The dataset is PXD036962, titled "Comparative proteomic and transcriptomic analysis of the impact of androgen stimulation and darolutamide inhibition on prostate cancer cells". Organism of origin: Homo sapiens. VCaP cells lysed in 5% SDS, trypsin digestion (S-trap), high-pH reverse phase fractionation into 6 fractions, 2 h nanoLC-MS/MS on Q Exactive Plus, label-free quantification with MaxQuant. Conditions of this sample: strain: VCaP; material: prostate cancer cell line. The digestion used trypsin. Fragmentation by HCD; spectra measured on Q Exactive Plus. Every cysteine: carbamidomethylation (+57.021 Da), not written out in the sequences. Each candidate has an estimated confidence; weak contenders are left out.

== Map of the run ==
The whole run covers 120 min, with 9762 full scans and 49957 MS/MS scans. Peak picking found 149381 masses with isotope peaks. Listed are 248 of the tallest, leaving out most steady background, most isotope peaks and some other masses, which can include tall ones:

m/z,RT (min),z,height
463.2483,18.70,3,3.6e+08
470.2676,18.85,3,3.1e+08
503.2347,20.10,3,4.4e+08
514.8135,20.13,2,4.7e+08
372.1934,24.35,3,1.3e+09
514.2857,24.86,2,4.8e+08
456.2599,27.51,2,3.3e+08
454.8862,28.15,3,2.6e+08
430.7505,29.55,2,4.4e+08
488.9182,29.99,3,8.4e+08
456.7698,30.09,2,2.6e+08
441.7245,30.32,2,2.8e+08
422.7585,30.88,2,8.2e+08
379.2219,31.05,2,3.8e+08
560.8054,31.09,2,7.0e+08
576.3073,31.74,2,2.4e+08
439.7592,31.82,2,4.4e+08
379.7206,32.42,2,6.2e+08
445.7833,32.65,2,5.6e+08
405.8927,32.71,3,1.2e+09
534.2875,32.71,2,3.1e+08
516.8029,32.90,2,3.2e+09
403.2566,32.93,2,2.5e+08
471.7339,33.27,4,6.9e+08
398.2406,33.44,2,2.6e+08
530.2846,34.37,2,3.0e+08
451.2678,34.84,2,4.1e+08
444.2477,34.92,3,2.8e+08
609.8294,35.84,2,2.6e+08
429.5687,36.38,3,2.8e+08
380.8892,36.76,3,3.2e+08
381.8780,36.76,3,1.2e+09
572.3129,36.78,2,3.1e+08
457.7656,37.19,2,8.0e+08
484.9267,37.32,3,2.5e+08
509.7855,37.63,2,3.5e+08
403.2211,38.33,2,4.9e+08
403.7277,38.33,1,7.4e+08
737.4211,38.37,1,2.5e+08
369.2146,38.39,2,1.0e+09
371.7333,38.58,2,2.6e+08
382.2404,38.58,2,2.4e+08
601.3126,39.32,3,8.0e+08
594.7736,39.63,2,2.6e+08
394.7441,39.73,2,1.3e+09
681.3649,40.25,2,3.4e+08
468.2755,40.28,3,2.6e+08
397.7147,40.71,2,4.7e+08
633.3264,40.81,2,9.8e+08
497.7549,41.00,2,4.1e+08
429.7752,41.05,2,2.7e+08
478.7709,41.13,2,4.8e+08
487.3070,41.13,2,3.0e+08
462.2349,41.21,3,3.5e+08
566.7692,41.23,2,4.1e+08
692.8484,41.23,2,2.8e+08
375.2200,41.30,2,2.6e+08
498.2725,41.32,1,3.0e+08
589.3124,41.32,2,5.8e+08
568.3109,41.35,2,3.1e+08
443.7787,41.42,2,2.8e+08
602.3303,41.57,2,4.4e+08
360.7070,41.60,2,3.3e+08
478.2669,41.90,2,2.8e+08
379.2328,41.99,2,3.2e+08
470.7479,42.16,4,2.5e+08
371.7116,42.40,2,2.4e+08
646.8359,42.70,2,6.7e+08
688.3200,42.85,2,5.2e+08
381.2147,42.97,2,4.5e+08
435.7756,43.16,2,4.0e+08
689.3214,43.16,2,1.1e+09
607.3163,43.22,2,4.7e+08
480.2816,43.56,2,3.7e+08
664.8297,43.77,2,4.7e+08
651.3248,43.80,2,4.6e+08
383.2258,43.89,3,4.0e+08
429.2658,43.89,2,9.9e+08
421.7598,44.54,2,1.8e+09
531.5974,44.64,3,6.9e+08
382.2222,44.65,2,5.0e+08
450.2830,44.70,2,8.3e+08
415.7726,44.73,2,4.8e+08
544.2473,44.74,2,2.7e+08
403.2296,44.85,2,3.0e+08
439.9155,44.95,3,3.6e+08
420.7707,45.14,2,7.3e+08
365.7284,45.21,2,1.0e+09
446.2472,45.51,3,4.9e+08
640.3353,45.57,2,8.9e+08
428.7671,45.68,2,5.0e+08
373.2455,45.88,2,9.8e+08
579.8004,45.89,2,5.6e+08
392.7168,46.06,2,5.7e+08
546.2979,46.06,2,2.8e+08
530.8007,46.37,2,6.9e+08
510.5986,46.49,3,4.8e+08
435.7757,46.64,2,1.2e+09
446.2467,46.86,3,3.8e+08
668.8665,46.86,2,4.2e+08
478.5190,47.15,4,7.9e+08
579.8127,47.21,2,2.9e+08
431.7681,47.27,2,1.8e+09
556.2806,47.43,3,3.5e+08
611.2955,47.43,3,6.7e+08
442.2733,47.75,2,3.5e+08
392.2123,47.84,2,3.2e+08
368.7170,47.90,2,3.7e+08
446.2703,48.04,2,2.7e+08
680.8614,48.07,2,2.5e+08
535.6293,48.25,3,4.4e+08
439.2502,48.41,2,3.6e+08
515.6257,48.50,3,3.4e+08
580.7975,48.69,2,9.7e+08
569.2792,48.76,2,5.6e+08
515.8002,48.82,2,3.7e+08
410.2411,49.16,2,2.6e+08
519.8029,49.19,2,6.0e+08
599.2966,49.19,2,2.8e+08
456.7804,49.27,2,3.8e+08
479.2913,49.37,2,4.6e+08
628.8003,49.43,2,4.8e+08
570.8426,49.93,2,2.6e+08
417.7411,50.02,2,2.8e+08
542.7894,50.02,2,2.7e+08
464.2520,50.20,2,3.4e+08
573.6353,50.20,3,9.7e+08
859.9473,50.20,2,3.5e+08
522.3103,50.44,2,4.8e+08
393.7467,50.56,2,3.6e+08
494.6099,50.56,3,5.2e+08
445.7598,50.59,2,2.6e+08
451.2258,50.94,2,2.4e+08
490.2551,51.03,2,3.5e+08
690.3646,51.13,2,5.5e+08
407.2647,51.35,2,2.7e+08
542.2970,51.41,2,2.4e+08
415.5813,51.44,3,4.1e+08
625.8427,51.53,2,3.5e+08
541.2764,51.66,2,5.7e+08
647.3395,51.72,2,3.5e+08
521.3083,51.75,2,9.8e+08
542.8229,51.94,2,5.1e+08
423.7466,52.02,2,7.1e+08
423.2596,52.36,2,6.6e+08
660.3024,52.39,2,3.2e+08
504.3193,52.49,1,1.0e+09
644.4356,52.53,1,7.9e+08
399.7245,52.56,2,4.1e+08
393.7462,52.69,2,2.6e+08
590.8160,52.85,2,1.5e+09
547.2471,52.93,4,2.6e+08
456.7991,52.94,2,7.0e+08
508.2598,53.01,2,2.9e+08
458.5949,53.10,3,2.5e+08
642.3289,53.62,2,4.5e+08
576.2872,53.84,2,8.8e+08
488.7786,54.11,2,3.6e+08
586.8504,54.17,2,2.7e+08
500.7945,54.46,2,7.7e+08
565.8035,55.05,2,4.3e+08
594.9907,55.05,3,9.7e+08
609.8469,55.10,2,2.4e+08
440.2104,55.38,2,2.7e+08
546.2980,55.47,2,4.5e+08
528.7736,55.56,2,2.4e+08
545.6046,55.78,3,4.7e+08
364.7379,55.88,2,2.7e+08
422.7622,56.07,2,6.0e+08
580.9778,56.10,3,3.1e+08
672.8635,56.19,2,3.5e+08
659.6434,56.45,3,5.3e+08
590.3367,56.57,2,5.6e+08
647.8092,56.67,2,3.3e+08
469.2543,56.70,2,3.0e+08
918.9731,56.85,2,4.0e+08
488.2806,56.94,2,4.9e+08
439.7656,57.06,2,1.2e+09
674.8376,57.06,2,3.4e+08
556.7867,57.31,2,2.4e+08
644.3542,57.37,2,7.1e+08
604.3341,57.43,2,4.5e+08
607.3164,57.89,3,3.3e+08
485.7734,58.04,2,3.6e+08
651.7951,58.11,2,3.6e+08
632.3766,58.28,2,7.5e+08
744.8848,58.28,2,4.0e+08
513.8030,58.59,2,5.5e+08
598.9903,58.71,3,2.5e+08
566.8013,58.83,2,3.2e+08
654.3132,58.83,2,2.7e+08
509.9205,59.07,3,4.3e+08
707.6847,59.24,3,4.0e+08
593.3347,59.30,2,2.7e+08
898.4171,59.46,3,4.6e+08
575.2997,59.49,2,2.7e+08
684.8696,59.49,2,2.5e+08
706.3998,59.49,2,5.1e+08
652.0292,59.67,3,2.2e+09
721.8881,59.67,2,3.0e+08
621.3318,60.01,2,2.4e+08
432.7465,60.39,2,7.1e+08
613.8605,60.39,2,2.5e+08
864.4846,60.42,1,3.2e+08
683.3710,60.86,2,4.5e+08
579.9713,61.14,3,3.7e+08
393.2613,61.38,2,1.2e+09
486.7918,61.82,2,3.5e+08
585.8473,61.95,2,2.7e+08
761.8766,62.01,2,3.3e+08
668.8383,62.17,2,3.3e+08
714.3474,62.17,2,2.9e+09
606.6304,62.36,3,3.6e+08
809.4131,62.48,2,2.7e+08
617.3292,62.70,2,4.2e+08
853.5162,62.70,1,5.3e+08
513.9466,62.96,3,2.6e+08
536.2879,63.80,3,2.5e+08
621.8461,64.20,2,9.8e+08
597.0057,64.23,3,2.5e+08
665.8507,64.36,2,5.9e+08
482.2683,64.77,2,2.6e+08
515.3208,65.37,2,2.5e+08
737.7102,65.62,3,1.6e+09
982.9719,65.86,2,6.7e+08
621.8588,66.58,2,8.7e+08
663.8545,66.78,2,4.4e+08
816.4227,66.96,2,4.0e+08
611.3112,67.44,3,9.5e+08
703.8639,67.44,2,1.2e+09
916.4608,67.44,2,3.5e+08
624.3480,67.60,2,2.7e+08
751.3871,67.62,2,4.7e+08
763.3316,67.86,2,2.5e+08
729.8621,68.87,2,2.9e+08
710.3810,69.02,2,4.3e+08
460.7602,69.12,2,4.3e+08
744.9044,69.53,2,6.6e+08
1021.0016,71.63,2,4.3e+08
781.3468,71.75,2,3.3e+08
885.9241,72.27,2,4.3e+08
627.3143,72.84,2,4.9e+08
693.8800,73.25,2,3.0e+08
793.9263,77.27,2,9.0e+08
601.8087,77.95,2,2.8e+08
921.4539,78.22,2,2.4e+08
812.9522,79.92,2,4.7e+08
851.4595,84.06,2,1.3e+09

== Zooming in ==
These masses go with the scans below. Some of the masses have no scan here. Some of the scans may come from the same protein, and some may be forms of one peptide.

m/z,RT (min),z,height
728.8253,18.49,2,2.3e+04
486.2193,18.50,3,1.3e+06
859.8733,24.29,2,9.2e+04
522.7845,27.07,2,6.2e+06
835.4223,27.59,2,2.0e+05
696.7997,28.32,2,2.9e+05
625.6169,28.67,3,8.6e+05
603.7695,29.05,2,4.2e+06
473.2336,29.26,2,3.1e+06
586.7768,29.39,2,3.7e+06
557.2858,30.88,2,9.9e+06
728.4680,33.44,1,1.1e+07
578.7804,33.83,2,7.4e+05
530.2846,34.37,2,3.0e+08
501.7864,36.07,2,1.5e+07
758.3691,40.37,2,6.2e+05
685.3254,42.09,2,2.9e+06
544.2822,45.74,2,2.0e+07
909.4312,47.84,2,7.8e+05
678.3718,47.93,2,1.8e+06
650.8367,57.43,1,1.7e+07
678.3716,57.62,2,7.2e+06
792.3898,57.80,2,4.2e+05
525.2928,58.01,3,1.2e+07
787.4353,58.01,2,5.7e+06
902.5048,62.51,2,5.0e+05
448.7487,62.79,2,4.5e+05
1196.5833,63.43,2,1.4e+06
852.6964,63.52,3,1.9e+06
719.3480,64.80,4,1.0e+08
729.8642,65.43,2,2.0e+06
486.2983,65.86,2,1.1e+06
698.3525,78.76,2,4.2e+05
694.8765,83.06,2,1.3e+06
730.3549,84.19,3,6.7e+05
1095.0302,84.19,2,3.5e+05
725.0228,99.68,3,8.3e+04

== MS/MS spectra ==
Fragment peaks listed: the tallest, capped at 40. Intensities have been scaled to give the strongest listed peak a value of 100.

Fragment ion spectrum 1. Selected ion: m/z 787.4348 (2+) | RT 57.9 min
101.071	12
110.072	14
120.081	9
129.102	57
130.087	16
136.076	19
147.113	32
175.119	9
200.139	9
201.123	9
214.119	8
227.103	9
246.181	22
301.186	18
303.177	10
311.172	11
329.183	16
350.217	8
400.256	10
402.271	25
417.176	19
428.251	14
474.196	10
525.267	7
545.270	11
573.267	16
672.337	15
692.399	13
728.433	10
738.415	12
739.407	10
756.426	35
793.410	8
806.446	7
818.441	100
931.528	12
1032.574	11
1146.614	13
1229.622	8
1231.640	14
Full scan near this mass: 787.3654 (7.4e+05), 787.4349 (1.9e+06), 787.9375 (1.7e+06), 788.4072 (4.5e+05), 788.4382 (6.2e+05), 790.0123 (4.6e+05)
Fragment ions: y1 = 147.113, y2 = 246.181, y4 = 402.271, y8 = 818.441, y9 = 931.528, y10 = 1032.574, y11 = 1146.614, b2 = 200.139, b3 = 329.183, b4 = 428.251, b7 = 756.426, b12 = 1229.622, y1-H2O = 129.102, y1-NH3 = 130.087, b3-H2O = 311.172, b5-NH3 = 525.267, b7-H2O = 738.415, a3 = 301.186, a4 = 400.256, a7 = 728.433, int(VN) = 214.119, int(PGFD) = 417.176, int(PGFDG) = 474.196, int(PGFDGV) = 573.267, imm. F = 120.081
Ranking:
#1 KAEVNTIPGFDGVVK, probability 99%
Source protein: Propionyl-CoA carboxylase alpha chain, mitochondrial (PCCA, P05165)

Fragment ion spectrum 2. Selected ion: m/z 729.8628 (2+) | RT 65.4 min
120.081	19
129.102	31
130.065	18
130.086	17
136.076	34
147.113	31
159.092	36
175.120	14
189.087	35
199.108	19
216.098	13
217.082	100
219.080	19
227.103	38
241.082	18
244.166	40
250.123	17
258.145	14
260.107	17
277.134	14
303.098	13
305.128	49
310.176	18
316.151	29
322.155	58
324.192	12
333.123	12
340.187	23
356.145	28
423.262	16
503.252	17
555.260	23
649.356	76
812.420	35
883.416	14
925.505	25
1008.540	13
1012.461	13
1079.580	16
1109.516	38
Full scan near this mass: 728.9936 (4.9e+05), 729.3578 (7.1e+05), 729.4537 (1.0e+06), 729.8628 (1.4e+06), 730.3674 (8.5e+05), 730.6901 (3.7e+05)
Fragment ions: y1 = 147.113, y2 = 310.176, y3 = 423.262, y5 = 649.356, y6 = 812.420, y7 = 925.505, b2 = 217.082, b3 = 316.151, y1-H2O = 129.102, y1-NH3 = 130.086, y8-CH4SO = 1008.540, y9-CH4SO = 1079.580, a2 = 189.087, int(PEL) = 340.187, int(LYPE) = 503.252, imm. Y = 136.076
Ranking:
#1 SEVAM[+15.9949]LYPELYK, probability 99%
Source protein: Probable phospholipid-transporting ATPase IIA (ATP9A, O75110)

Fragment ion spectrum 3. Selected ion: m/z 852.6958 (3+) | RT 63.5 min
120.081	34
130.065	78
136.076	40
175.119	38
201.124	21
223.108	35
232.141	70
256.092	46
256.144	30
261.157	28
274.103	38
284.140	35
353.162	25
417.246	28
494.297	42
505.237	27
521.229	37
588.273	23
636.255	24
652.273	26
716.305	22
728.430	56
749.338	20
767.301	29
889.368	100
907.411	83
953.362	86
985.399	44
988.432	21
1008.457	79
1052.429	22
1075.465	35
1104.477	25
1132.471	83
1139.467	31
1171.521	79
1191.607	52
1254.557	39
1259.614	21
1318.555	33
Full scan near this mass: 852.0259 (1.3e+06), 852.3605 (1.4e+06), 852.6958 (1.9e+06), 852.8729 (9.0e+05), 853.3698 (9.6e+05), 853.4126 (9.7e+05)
Fragment ions: y1 = 175.119, y2 = 232.141, y5 = 505.237, y6 = 652.273, y7 = 767.301, y9 = 953.362, y10 = 1052.429, y11 = 1139.467, b6 = 716.305, b9 = 985.399, b10 = 1132.471, y6-CH4SO = 588.273, y9-CH4SO = 889.368, y10-CH4SO = 988.432, y11-CH4SO = 1075.465, a2 = 223.108, a10 = 1104.477, int(SAD-H2O) = 256.092, int(SAD) = 274.103, imm. F = 120.081, imm. Y = 136.076
Ranking:
#1 SYQAEHGPDFPWSVGEDM[+15.9949]SADGR at M+2, probability 99%
Source protein: Phosphatidylserine lipase ABHD16A (ABHD16A, O95870)

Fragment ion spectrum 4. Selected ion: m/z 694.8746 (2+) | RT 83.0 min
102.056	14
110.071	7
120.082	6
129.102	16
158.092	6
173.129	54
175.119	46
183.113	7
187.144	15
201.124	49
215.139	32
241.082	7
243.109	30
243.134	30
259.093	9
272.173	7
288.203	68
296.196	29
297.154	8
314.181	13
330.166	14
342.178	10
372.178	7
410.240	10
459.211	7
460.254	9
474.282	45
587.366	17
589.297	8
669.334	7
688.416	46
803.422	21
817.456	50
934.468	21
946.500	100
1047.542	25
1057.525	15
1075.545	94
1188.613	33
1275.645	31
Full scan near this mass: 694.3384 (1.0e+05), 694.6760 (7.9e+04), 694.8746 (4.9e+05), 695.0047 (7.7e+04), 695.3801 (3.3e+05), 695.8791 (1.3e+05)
Fragment ions: y1 = 175.119, y2 = 288.203, y3 = 474.282, y4 = 587.366, y5 = 688.416, y6 = 817.456, y7 = 946.500, y8 = 1075.545, b2 = 201.124, y1-NH3 = 158.092, y8-H2O = 1057.525, b2-H2O = 183.113, b3-H2O = 296.196, a2 = 173.129, int(TL-CO) = 187.144, int(TL) = 215.139, int(EE-H2O) = 241.082, int(LE) = 243.134, int(EE) = 259.093, int(SLE) = 330.166, int(LEE) = 372.178, int(SLEE) = 459.211, imm. E = 102.056
Ranking:
#1 LSLEEETLWLR, probability 99%
Source protein: N-alpha-acetyltransferase 25, NatB auxiliary subunit (NAA25, Q14CX7)

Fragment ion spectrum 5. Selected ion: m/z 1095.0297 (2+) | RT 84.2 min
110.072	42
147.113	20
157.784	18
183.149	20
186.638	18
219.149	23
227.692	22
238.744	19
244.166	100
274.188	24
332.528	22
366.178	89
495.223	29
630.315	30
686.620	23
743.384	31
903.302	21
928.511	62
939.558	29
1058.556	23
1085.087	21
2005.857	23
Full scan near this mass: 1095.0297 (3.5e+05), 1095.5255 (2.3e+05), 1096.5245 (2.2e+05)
Fragment ions: y1 = 147.113, y2 = 244.166, y5 = 630.315, y6 = 743.384, b3 = 366.178, b4 = 495.223, imm. H = 110.072
Ranking:
#1 DLHEEM[+15.9949]NYITAIIEEQPK, probability 90%
Source protein: Protein farnesyltransferase/geranylgeranyltransferase type-1 subunit alpha (FNTA, P49354)

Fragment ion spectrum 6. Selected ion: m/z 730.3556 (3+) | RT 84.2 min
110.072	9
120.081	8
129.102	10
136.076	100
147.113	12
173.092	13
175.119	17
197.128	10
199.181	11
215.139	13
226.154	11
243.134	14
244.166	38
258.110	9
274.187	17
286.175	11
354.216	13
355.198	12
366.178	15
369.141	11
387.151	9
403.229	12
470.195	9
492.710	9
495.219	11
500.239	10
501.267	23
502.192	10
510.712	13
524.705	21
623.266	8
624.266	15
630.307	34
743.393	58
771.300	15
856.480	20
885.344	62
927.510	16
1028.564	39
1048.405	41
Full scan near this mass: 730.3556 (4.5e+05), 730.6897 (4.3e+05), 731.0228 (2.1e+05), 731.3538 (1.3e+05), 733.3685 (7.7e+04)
Same neutral mass as scan 5, at another charge and at about the same time. The peaks in common include scan 5's b3, b4, y1, y2, y5 and y6.
Fragment ions: y1 = 147.113, y2 = 244.166, y4 = 501.267, y5 = 630.307, y6 = 743.393, y7 = 856.480, y8 = 927.510, y9 = 1028.564, b3 = 366.178, b4 = 495.219, b5 = 624.266, b6 = 771.300, b7 = 885.344, b8 = 1048.405, b8^2 = 524.705, y1-H2O = 129.102, y2-H2O = 226.154, y3-H2O = 354.216, y3-NH3 = 355.198, b10-NH3^2 = 623.266, int(TA) = 173.092, int(IT-H2O) = 197.128, int(IT) = 215.139, int(IE) = 243.134, int(EQ) = 258.110, int(ITA) = 286.175, int(EEQ-H2O) = 369.141, int(EEQ) = 387.151, int(IEEQ) = 500.239, imm. H = 110.072, imm. Y = 136.076
Ranking:
#1 DLHEEM[+15.9949]NYITAIIEEQPK, probability 99%
Source protein: Protein farnesyltransferase/geranylgeranyltransferase type-1 subunit alpha (FNTA, P49354)

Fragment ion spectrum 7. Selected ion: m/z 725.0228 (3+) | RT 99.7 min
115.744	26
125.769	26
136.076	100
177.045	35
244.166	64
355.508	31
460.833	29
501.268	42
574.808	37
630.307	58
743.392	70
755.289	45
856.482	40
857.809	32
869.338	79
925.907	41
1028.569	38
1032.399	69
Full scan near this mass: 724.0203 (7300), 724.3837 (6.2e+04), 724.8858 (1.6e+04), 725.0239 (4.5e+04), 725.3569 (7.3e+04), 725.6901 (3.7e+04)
Relative to scan 5, this peptide measures about 16.00 Da lighter. Shared peaks include scan 5's y2, y5 and y6.
Fragment ions: y2 = 244.166, y4 = 501.268, y5 = 630.307, y6 = 743.392, y7 = 856.482, y9 = 1028.569, b6 = 755.289, b7 = 869.338, b8 = 1032.399, imm. Y = 136.076
Ranking:
#1 DLHEEMNYITAIIEEQPK, probability 99%
Source protein: Protein farnesyltransferase/geranylgeranyltransferase type-1 subunit alpha (FNTA, P49354)

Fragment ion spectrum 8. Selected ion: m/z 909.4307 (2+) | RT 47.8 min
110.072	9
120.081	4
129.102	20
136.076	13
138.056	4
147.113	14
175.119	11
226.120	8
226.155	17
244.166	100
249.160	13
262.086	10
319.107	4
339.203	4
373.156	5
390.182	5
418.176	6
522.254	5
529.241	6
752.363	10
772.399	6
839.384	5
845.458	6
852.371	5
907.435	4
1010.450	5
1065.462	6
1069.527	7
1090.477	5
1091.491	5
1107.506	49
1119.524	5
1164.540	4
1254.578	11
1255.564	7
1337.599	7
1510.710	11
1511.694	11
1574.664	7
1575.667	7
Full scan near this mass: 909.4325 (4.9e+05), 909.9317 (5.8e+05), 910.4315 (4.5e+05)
Fragment ions: y1 = 147.113, y2 = 244.166, y4 = 522.254, y6 = 772.399, b13 = 1574.664, y1-H2O = 129.102, y2-H2O = 226.155, b10-CH4SO = 1119.524, a2 = 249.160, int(HIYD) = 529.241, imm. H = 110.072, imm. Y = 136.076, b13 13C = 1575.667
Ranking:
#1 YLM[+15.9949]DEGAHLHIYDPK, probability 90%
Source protein: UDP-glucose 6-dehydrogenase (UGDH, O60701)

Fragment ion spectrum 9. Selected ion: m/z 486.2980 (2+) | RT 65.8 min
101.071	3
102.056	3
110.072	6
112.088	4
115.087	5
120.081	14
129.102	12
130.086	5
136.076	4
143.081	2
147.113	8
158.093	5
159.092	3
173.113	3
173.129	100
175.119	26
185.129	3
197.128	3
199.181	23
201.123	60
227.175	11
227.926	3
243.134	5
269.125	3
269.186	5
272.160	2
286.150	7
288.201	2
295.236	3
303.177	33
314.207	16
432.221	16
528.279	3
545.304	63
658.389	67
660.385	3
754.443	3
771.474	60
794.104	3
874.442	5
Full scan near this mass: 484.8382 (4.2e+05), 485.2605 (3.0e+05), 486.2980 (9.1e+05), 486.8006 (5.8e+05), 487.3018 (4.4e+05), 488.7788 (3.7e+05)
Fragment ions: y1 = 175.119, y2 = 303.177, y3 = 432.221, y4 = 545.304, y5 = 658.389, y6 = 771.474, b2 = 201.123, b3 = 314.207, y1-NH3 = 158.093, y2-NH3 = 286.150, y4-NH3 = 528.279, y6-NH3 = 754.443, a2 = 173.129, int(LL-CO) = 199.181, int(LL) = 227.175, int(LE) = 243.134, imm. Q = 101.071, imm. E = 102.056, imm. R-NH3 = 112.088
Ranking:
#1 SLLLLEQR, probability 99%
Source protein: DNA repair-scaffolding protein (SPIDR, Q14159)

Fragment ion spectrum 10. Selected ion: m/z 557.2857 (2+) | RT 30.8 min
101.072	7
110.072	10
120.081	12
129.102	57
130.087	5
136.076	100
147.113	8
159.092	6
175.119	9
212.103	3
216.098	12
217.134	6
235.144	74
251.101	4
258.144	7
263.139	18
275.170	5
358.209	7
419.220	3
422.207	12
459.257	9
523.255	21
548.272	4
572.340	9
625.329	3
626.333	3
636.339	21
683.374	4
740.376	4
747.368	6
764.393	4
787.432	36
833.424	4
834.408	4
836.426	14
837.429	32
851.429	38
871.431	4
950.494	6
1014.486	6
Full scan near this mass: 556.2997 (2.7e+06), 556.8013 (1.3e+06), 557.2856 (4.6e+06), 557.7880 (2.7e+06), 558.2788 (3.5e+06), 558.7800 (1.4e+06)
Fragment ions: y1 = 147.113, y2 = 275.170, y3 = 422.207, y4 = 523.255, y5 = 636.339, y6 = 764.393, y7 = 851.429, y8 = 1014.486, b2 = 263.139, y1-H2O = 129.102, y1-NH3 = 130.087, y2-NH3 = 258.144, y3-CH4SO = 358.209, y4-CH4SO = 459.257, y5-CH4SO = 572.340, y6-NH3 = 747.368, y7-CH4SO = 787.432, y7-H2O = 833.424, y7-NH3 = 834.408, y8-CH4SO = 950.494, a2 = 235.144, int(SQ) = 216.098, int(YS) = 251.101, imm. Q = 101.072, imm. Y = 136.076
Ranking:
#1 VYSQLTM[+15.9949]QK, probability 99%
Source protein: Epidermal growth factor receptor kinase substrate 8-like protein 2 (EPS8L2, Q9H6S3)

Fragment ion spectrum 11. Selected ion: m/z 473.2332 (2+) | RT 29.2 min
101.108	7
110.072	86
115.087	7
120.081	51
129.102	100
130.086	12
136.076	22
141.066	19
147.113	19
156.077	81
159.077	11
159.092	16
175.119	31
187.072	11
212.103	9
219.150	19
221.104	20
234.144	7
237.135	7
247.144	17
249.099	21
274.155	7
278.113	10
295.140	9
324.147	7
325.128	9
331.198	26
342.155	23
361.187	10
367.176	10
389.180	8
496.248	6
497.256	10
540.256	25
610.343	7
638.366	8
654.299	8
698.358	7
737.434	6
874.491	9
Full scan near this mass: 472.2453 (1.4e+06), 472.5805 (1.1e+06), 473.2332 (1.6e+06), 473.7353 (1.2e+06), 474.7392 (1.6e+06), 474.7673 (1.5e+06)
Fragment ions: y1 = 147.113, b3 = 361.187, y1-H2O = 129.102, y1-NH3 = 130.086, a1 = 101.108, imm. Y = 136.076
Ranking:
#1 KMTQM[+15.9949]YK, probability 80%
#2 KM[+15.9949]TQMYK, probability 10%
Localization is not certain.
Source protein: Dynein axonemal heavy chain 6 (DNAH6, Q9C0G6)

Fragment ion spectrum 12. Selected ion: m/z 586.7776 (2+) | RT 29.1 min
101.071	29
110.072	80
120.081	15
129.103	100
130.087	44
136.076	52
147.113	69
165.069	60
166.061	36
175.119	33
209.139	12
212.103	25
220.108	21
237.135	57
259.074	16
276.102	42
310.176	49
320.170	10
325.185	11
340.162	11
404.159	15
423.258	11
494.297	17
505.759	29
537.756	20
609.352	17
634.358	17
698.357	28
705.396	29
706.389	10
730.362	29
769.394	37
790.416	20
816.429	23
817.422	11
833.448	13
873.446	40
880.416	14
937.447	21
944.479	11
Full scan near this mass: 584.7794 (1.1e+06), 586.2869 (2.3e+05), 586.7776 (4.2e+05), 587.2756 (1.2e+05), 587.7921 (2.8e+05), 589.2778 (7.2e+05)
Fragment ions: y1 = 147.113, y2 = 310.176, y3 = 423.258, y4 = 494.297, y6 = 698.357, y7 = 769.394, b2 = 276.102, b3 = 404.159, y1-H2O = 129.103, y1-NH3 = 130.087, y6-CH4SO = 634.358, y7-CH4SO = 705.396, y8-CH4SO = 833.448, y8-NH3 = 880.416, b2-CH4SO = 212.103, b2-NH3 = 259.074, b3-CH4SO = 340.162, imm. Q = 101.071, imm. Y = 136.076
Ranking:
#1 M[+15.9949]QQAGM[+15.9949]ALYK, probability 99%
Source protein: N-alpha-acetyltransferase 25, NatB auxiliary subunit (NAA25, Q14CX7)

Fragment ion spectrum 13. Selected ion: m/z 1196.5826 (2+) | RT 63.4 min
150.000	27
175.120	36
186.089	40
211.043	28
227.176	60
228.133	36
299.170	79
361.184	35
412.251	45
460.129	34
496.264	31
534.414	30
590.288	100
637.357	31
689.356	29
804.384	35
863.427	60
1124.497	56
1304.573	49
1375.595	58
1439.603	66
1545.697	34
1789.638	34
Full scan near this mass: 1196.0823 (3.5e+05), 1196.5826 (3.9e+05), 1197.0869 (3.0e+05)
Fragment ions: y1 = 175.120, y3 = 361.184, y5 = 590.288, y6 = 689.356, y8 = 863.427, y11 = 1124.497, y14 = 1439.603, b2 = 227.176, b4 = 412.251, y13-CH4SO = 1304.573, b6-NH3 = 637.357, int(AN) = 186.089, int(NL) = 228.133, int(LAN) = 299.170
Ranking:
#1 ILANLEQGLAEDGGM[+15.9949]SSVTQEGR at M+1, probability 90%
Source protein: Trafficking protein particle complex subunit 12 (TRAPPC12, Q8WVT3)

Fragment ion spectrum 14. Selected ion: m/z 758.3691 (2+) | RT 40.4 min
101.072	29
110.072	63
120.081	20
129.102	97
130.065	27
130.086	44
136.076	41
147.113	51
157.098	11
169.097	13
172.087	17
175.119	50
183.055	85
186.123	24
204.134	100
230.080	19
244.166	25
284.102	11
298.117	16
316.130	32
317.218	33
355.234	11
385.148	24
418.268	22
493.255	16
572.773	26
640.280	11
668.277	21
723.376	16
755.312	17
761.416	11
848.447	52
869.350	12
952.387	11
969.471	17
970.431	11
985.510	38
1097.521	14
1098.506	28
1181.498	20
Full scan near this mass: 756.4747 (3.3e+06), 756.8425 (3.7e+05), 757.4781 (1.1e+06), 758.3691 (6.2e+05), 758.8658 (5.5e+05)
Fragment ions: y1 = 147.113, y2 = 204.134, y3 = 317.218, y4 = 418.268, y7 = 761.416, y8 = 848.447, y9 = 985.510, y9^2 = 493.255, b2 = 316.130, b5 = 668.277, b6 = 755.312, b7 = 869.350, y1-H2O = 129.102, y1-NH3 = 130.086, y2-H2O = 186.123, b2-H2O = 298.117, b3-H2O = 385.148, b8-H2O = 952.387, b10-H2O = 1181.498, a5 = 640.280, imm. Q = 101.072, imm. H = 110.072
Ranking:
#1 [+27.9949]-WTSQHSNTQTLGK, probability 90%
Source protein: La-related protein 1 (LARP1, Q6PKG0)

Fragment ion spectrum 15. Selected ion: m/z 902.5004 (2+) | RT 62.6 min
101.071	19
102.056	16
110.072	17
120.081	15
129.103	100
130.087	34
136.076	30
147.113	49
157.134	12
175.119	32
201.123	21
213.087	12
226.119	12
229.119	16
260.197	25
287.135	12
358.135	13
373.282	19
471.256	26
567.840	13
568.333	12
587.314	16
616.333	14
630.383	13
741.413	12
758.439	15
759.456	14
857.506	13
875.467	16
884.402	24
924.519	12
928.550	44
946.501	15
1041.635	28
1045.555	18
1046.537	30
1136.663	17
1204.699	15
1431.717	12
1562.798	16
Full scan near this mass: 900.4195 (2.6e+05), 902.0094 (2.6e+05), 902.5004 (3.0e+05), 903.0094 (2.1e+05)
Fragment ions: y1 = 147.113, y2 = 260.197, y3 = 373.282, y6 = 630.383, y7 = 758.439, y8 = 857.506, y9 = 928.550, y10 = 1041.635, y11 = 1204.699, b4 = 471.256, b7 = 875.467, b8 = 946.501, b9 = 1045.555, b10^2 = 587.314, y1-H2O = 129.103, y1-NH3 = 130.087, y7-NH3 = 741.413, int(NDQ) = 358.135, imm. Q = 101.071, imm. E = 102.056, imm. Y = 136.076
Ranking:
#1 KINDQYIAVQGAELIK at M+1, probability 70%
#2 KINDQ[+0.9840]YIAVQGAELIK, probability 15%
#3 KIN[+0.9840]DQYIAVQGAELIK, probability 5%
Source protein: Transmembrane protein 168 (TMEM168, Q9H0V1)

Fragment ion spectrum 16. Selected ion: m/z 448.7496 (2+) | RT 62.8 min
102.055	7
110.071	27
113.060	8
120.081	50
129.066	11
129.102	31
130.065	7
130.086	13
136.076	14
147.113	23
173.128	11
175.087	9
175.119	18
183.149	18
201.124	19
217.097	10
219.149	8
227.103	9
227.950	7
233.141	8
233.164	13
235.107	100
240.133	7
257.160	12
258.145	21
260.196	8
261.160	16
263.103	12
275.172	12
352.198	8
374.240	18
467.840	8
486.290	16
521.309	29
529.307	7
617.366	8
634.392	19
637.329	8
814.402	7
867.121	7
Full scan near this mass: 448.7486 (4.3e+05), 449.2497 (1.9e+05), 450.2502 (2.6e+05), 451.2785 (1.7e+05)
Fragment ions: y1 = 147.113, y2 = 275.172, y3 = 374.240, y4 = 521.309, y4^2 = 261.160, y5 = 634.392, b2 = 263.103, y1-H2O = 129.102, y1-NH3 = 130.086, y2-H2O = 257.160, y2-NH3 = 258.145, y5-NH3 = 617.366, a2 = 235.107, imm. F = 120.081
Ranking:
#1 DFIFVQK, probability 90%
#2 DFFLVQK, probability 10%
More than one sequence is compatible with the scan.
Source protein: Transcriptional-regulating factor 1 (TRERF1, Q96PN7)

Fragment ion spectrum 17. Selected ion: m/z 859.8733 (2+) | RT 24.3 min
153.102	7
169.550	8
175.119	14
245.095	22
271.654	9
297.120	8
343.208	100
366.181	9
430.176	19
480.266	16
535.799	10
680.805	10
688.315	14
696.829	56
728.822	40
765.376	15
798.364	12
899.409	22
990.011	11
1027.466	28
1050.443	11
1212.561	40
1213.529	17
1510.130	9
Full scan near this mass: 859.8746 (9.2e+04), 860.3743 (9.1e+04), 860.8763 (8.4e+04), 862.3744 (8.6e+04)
Fragment ions: y1 = 175.119, y3 = 343.208, y4 = 480.266, y7 = 798.364, y8 = 899.409, y9 = 1027.466, y11 = 1212.561, y13^2 = 728.822, b2-H2O = 245.095, int(PM[+15.9949]GQ) = 430.176
Ranking:
#1 FDPM[+15.9949]GQQTCSAHPAR, probability 99%
Source protein: H/ACA ribonucleoprotein complex subunit 3 (NOP10, Q9NPE3)

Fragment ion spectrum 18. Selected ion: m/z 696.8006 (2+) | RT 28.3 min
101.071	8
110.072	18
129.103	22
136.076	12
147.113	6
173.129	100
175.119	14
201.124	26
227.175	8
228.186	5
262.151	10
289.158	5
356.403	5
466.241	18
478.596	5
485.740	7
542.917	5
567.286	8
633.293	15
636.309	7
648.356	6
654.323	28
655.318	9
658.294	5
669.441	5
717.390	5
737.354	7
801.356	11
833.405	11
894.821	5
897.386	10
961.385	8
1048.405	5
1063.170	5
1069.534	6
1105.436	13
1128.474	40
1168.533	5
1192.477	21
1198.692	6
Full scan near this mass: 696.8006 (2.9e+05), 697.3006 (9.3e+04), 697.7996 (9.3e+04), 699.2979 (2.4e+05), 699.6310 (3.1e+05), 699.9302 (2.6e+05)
Fragment ions: y1 = 175.119, y2 = 262.151, y4 = 466.241, y5 = 567.286, y6 = 654.323, y7 = 801.356, y8 = 961.385, y10 = 1105.436, y11 = 1192.477, b2 = 201.124, y6-H2O = 636.309, y7-CH4SO = 737.354, y8-CH4SO = 897.386, y11-CH4SO = 1128.474, a2 = 173.129
Ranking:
#1 TVSGSCM[+15.9949]STGFSR, probability 99%
Source protein: BRCA1-A complex subunit Abraxas 1 (ABRAXAS1, Q6UWZ7)

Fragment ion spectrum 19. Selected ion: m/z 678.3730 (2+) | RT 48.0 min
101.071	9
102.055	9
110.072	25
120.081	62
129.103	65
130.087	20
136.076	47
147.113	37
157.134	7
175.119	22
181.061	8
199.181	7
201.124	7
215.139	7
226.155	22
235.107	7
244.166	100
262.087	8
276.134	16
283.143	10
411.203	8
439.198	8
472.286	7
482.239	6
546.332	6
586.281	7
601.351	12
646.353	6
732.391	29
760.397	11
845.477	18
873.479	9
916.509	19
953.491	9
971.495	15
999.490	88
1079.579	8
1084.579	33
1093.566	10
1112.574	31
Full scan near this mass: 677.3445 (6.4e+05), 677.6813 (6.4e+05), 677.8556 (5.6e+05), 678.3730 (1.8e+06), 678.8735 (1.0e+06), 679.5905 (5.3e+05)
Fragment ions: y1 = 147.113, y2 = 244.166, b5 = 601.351, b9 = 999.490, b10 = 1112.574, y1-H2O = 129.103, y1-NH3 = 130.087, y2-H2O = 226.155, a9 = 971.495, a10 = 1084.579, int(YA) = 235.107, imm. E = 102.055, imm. Y = 136.076
Ranking:
#1 RIPYAPS[+27.9949]GEIPK, probability 35%
Source protein: UDP-glucose 6-dehydrogenase (UGDH, O60701), if the peptide is right

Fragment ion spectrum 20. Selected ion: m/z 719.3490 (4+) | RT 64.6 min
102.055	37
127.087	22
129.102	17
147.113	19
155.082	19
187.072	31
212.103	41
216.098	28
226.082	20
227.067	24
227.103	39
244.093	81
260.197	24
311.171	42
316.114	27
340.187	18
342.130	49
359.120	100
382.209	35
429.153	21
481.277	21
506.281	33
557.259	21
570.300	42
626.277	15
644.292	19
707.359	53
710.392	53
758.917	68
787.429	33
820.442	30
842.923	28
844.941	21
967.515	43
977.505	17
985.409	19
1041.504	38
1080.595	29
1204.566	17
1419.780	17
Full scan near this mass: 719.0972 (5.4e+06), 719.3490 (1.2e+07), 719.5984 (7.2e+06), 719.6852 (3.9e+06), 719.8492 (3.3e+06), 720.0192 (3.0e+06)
Fragment ions: no assignments
Ranking: unidentified

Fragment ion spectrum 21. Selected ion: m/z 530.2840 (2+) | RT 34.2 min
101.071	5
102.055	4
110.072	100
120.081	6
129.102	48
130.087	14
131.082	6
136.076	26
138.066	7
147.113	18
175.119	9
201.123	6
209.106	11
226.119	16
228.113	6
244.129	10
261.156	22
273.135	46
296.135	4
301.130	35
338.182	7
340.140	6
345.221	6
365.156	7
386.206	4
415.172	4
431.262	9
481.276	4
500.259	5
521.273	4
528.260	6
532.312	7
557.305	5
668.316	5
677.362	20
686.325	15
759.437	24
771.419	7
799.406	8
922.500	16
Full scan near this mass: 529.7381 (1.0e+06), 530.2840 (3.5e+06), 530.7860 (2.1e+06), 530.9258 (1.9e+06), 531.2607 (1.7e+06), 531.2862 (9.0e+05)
Fragment ions: y1 = 147.113, y2 = 261.156, y4 = 431.262, y5 = 532.312, y8 = 759.437, y9 = 922.500, b2 = 301.130, b4 = 415.172, b5 = 528.260, b7 = 686.325, b8 = 799.406, y1-H2O = 129.102, y1-NH3 = 130.087, y2-NH3 = 244.129, b3-H2O = 340.140, b7-H2O = 668.316, a2 = 273.135, a5 = 500.259, a8 = 771.419, parent-H2O^2 = 521.273, int(TGLN) = 386.206, imm. H = 110.072, imm. Y = 136.076
Ranking:
#1 HYGGLTGLNK, probability 99%
Source protein: Phosphoglycerate mutase 1 (PGAM1, P18669) (or a close relative)

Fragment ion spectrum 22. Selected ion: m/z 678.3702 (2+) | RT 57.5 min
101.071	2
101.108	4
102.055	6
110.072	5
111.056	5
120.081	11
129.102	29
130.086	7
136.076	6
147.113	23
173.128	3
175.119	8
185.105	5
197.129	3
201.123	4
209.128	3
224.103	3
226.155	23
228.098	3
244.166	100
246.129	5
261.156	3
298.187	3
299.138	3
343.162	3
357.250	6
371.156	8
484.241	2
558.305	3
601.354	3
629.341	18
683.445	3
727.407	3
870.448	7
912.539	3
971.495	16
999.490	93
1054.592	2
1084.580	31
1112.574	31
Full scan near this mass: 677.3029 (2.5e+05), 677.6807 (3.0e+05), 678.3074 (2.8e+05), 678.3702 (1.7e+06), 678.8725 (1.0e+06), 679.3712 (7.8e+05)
Fragment ions: y1 = 147.113, y2 = 244.166, y3 = 357.250, b1 = 185.105, b2 = 298.187, b4 = 558.305, b5 = 629.341, b8 = 870.448, b9 = 999.490, b10 = 1112.574, y1-H2O = 129.102, y1-NH3 = 130.086, y2-H2O = 226.155, a9 = 971.495, a10 = 1084.580, int(PSGE) = 371.156, int(PSGEI) = 484.241, imm. K = 101.108, imm. E = 102.055, imm. Y = 136.076
Ranking:
#1 [+27.9949]-RIPYAPSGEIPK, probability 80%
Source protein: UDP-glucose 6-dehydrogenase (UGDH, O60701), if the peptide is right

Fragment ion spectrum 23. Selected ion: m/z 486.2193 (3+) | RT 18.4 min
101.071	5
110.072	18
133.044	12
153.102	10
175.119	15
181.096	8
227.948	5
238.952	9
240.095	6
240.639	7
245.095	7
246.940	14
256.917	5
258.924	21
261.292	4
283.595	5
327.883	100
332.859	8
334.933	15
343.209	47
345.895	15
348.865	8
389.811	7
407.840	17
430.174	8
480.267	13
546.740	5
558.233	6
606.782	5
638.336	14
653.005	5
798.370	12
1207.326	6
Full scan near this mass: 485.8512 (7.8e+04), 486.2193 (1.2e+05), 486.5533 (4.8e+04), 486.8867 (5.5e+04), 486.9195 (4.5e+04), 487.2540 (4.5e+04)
Against scan 17, this peptide measures about 262.10 Da lighter. Shared peaks include that scan's y1, y3, y4 and y7.
Fragment ions: y1 = 175.119, y3 = 343.209, y4 = 480.267, y4^2 = 240.639, y6 = 638.336, y7 = 798.370, y11^2 = 606.782, b2 = 245.095, b4 = 430.174, b5 = 558.233, b2-CH4SO = 181.096, imm. Q = 101.071, imm. H = 110.072, imm. C(cam) = 133.044
Ranking:
#1 PM[+15.9949]GQQTCSAHPAR, probability 99%
Source protein: H/ACA ribonucleoprotein complex subunit 3 (NOP10, Q9NPE3)

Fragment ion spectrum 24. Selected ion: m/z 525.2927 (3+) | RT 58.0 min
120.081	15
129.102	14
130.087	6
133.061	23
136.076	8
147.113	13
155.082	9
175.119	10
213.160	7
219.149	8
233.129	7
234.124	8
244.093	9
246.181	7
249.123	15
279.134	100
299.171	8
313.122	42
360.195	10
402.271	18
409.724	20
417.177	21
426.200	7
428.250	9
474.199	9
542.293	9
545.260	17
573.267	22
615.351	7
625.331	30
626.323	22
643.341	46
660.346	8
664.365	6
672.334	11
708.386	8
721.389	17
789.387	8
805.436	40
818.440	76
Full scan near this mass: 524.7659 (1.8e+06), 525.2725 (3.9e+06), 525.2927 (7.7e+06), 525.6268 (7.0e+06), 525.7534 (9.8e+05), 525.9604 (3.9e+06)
The same neutral mass as scan 1, in a different charge state and at about the same time. Shared peaks include that scan's b4, y1, y2, y4 and y8.
Fragment ions: y1 = 147.113, y2 = 246.181, y4 = 402.271, y6 = 664.365, y7 = 721.389, y8 = 818.440, y8^2 = 409.724, b4 = 428.250, b5 = 542.293, b6 = 643.341, y1-H2O = 129.102, y1-NH3 = 130.087, b6-H2O = 625.331, int(PG) = 155.082, int(PGFD) = 417.177, int(PGFDG) = 474.199, int(PGFDGV) = 573.267, imm. F = 120.081
Ranking:
#1 KAEVNTIPGFDGVVK, probability 99%
Source protein: Propionyl-CoA carboxylase alpha chain, mitochondrial (PCCA, P05165)

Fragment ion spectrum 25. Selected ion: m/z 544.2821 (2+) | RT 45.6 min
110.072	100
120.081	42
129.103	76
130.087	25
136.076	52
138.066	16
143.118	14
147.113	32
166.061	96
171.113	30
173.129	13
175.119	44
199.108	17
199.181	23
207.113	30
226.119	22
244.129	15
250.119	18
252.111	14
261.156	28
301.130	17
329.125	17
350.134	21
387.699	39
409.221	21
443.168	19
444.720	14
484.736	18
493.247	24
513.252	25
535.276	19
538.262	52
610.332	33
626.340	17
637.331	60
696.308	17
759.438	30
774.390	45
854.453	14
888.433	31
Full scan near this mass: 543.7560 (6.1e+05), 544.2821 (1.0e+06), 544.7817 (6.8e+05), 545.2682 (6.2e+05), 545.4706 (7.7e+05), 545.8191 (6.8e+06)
Relative to scan 21, the neutral mass is about 28.00 Da heavier. Recurring here: that scan's y1, y2 and y8. Shifted by that mass: scan 21's b2 to 329.125, b4 to 443.168.
Fragment ions: y1 = 147.113, y2 = 261.156, y8 = 759.438, b1 = 166.061, b2 = 329.125, b4 = 443.168, y1-H2O = 129.103, y1-NH3 = 130.087, y2-NH3 = 244.129, b7-H2O = 696.308, a1 = 138.066, a2 = 301.130, parent-H2O^2 = 535.276, imm. H = 110.072, imm. Y = 136.076
Ranking:
#1 [+27.9949]-HYGGLTGLNK, probability 85%
Source protein: Phosphoglycerate mutase 1 (PGAM1, P18669) (or a close relative)

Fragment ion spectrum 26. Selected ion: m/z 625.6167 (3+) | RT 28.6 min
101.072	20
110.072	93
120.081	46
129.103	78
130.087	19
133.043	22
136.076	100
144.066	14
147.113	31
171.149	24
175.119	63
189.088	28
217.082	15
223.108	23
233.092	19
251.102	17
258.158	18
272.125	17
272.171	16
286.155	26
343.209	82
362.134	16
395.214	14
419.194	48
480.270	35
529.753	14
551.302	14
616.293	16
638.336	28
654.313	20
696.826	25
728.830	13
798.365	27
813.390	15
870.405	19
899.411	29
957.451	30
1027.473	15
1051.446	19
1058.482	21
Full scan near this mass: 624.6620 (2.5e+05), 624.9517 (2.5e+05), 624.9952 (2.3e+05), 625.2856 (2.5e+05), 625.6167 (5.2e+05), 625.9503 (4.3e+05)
Against scan 17, the neutral mass is about 156.10 Da heavier. The peaks in common include that scan's y1, y3, y4, y7, y8, y9 and y13^2.
Fragment ions: y1 = 175.119, y3 = 343.209, y4 = 480.270, y5 = 551.302, y6 = 638.336, y7 = 798.365, y8 = 899.411, y9 = 1027.473, y13^2 = 728.830, b3 = 419.194, y13-CH4SO^2 = 696.826, b2-H2O = 286.155, a1 = 129.103, imm. Q = 101.072, imm. H = 110.072, imm. F = 120.081, imm. C(cam) = 133.043
Ranking:
#1 [+27.9949]-KFDPM[+15.9949]GQQTCSAHPAR, probability 60%
Source protein: H/ACA ribonucleoprotein complex subunit 3 (NOP10, Q9NPE3), if the peptide is right

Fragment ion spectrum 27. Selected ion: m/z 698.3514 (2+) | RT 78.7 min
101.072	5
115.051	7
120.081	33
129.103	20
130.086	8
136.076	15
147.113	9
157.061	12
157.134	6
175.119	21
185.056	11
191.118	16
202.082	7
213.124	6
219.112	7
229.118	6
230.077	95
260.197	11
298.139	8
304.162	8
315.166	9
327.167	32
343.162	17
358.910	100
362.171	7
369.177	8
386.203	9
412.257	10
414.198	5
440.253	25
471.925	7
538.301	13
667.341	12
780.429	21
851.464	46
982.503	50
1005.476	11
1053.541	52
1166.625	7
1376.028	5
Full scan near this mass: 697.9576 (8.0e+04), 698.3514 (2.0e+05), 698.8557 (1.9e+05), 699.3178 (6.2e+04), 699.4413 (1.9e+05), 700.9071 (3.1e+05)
Fragment ions: y1 = 175.119, y4 = 538.301, y5 = 667.341, y6 = 780.429, y7 = 851.464, y8 = 982.503, y9 = 1053.541, y10 = 1166.625, b2 = 230.077, b3 = 343.162, b4 = 414.198, a2 = 202.082, a3 = 315.166, a4 = 386.203, int(N[+0.9840]I) = 229.118, imm. Y = 136.076
Ranking:
#1 NN[+0.9840]IAMALEVTYR, probability 70%
#2 N[+0.9840]NIAMALEVTYR, probability 30%
Localization is not certain.
Source protein: ATP synthase peripheral stalk subunit b, mitochondrial (ATP5PB, P24539)

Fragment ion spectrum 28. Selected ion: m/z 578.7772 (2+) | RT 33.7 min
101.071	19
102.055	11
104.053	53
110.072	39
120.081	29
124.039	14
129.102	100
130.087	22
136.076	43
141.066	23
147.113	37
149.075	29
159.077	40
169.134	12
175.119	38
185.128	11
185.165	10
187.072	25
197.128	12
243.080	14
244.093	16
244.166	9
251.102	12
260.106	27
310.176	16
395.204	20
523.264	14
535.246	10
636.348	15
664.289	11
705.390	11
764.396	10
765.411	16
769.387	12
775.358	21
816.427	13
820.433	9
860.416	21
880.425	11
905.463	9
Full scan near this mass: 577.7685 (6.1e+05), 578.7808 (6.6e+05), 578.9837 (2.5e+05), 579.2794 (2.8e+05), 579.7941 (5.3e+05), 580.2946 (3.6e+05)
Compared with scan 12, this peptide measures about 16.00 Da lighter. Shared peaks include scan 12's y1, y2 and y7. Shifted by that mass: that scan's b2 to 260.106.
Fragment ions: y1 = 147.113, y2 = 310.176, y7 = 769.387, b2 = 260.106, y1-H2O = 129.102, y1-NH3 = 130.087, y7-CH4SO = 705.390, y8-NH3 = 880.425, b2-NH3 = 243.080, imm. Q = 101.071, imm. M = 104.053, imm. Y = 136.076
Ranking:
#1 MQQAGM[+15.9949]ALYK, probability 90%
Source protein: N-alpha-acetyltransferase 25, NatB auxiliary subunit (NAA25, Q14CX7)

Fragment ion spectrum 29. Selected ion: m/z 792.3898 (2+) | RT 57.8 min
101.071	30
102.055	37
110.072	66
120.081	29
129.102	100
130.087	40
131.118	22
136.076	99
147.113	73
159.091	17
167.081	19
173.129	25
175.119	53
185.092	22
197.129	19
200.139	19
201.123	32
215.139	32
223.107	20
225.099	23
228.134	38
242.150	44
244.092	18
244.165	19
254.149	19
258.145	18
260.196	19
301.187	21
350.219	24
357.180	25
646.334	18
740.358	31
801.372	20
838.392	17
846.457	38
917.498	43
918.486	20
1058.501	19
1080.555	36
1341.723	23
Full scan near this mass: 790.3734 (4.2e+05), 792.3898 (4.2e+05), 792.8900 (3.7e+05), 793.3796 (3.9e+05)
Fragment ions: y1 = 147.113, y2 = 260.196, y5 = 646.334, y7 = 846.457, y8 = 917.498, y9 = 1080.555, b2 = 228.134, b3 = 357.180, y1-H2O = 129.102, y1-NH3 = 130.087, a2 = 200.139, imm. Q = 101.071, imm. E = 102.055, imm. Y = 136.076
Ranking:
#1 INEM[+15.9949]YASLQEELK, probability 99%
Source protein: BRCA1-A complex subunit Abraxas 1 (ABRAXAS1, Q6UWZ7)

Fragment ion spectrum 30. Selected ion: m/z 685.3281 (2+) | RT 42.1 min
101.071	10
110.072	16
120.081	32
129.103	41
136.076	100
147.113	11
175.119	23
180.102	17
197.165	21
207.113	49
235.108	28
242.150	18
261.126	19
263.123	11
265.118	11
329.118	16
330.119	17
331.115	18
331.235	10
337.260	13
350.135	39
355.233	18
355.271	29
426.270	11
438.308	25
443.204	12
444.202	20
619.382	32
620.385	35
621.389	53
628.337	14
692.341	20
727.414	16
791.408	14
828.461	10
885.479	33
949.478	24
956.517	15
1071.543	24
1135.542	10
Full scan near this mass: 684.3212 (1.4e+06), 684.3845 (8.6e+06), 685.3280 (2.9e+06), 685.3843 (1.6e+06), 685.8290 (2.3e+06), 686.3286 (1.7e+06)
Fragment ions: y1 = 175.119, y5 = 692.341, y6 = 791.408, y8 = 949.478, y10 = 1135.542, b2 = 235.108, b3 = 350.135, y5-CH4SO = 628.337, y6-CH4SO = 727.414, y7-CH4SO = 828.461, y8-CH4SO = 885.479, y9-CH4SO = 956.517, y10-CH4SO = 1071.543, a2 = 207.113, imm. Q = 101.071, imm. Y = 136.076
Ranking:
#1 YADAGTVQEM[+15.9949]LR, probability 99%
Source protein: Conserved oligomeric Golgi complex subunit 1 (COG1, Q8WTW3)

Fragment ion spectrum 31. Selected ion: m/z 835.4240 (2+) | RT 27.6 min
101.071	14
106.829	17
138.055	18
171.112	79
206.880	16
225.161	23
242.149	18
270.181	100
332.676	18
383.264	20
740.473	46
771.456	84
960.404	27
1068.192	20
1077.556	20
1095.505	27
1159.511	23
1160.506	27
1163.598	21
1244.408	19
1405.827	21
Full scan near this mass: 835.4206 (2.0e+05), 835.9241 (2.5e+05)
Fragment ions: y8 = 960.404, y10 = 1159.511, b2 = 171.112, b3 = 270.181, b4 = 383.264, imm. Q = 101.071, y10 13C = 1160.506
Ranking:
#1 AVVLQAQNQM[+15.9949]SEAHK, probability 90%
Source protein: Anaphase-promoting complex subunit 5 (ANAPC5, Q9UJX4)

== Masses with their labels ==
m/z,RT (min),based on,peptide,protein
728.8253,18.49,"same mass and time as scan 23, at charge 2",PM[+15.9949]GQQTCSAHPAR,NOP10
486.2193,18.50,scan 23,PM[+15.9949]GQQTCSAHPAR,NOP10
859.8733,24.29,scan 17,FDPM[+15.9949]GQQTCSAHPAR,NOP10
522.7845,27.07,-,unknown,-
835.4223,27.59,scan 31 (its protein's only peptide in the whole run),AVVLQAQNQM[+15.9949]SEAHK,ANAPC5 (rests on one peptide)
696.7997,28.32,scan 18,TVSGSCM[+15.9949]STGFSR,ABRAXAS1
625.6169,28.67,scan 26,[+27.9949]-KFDPM[+15.9949]GQQTCSAHPAR (uncertain),"NOP10, if the peptide is right"
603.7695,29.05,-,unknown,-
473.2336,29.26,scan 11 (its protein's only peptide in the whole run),KMTQM[+15.9949]YK (site uncertain),DNAH6 (rests on one peptide)
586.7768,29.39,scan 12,M[+15.9949]QQAGM[+15.9949]ALYK,NAA25
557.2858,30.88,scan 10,VYSQLTM[+15.9949]QK,EPS8L2
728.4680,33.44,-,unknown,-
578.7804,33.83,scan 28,MQQAGM[+15.9949]ALYK,NAA25
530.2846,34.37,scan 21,HYGGLTGLNK,PGAM1 (or a close relative)
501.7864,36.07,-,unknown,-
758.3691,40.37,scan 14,[+27.9949]-WTSQHSNTQTLGK,LARP1
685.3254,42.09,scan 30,YADAGTVQEM[+15.9949]LR,COG1
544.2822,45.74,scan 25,[+27.9949]-HYGGLTGLNK,PGAM1 (or a close relative)
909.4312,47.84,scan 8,YLM[+15.9949]DEGAHLHIYDPK,UGDH
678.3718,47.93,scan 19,RIPYAPS[+27.9949]GEIPK (only a guess),"UGDH, if the peptide is right"
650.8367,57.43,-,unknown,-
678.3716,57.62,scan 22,[+27.9949]-RIPYAPSGEIPK (uncertain),"UGDH, if the peptide is right"
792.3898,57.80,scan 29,INEM[+15.9949]YASLQEELK,ABRAXAS1
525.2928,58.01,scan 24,KAEVNTIPGFDGVVK,PCCA
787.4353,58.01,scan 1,KAEVNTIPGFDGVVK,PCCA
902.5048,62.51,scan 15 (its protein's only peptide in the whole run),KINDQYIAVQGAELIK at M+1 (modification uncertain),TMEM168 (rests on one peptide)
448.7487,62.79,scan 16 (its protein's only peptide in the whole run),DFIFVQK,TRERF1 (rests on one peptide)
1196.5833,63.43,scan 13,ILANLEQGLAEDGGM[+15.9949]SSVTQEGR at M+1,TRAPPC12
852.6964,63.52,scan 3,SYQAEHGPDFPWSVGEDM[+15.9949]SADGR at M+2,ABHD16A
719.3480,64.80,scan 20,unknown,-
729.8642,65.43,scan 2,SEVAM[+15.9949]LYPELYK,ATP9A
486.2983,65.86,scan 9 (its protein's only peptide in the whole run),SLLLLEQR,SPIDR (rests on one peptide)
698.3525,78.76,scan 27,NN[+0.9840]IAMALEVTYR (site uncertain),ATP5PB
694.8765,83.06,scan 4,LSLEEETLWLR,NAA25
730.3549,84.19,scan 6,DLHEEM[+15.9949]NYITAIIEEQPK,FNTA
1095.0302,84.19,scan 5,DLHEEM[+15.9949]NYITAIIEEQPK,FNTA
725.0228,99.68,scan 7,DLHEEMNYITAIIEEQPK,FNTA

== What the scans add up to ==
- Scans 4, 12 and 28: 2 peptides of N-alpha-acetyltransferase 25, NatB auxiliary subunit (NAA25, Q14CX7). These scans cover residues 132-141 and 678-688 of its 972 residues.
- Scans 17 and 23: 2 peptides of H/ACA ribonucleoprotein complex subunit 3 (NOP10, Q9NPE3). These scans cover residues 20-34 of its 64 residues. Scan 26 may belong here too.
- Scans 18 and 29: 2 peptides of BRCA1-A complex subunit Abraxas 1 (ABRAXAS1, Q6UWZ7). These scans cover residues 181-193 and 215-227 of its 409 residues.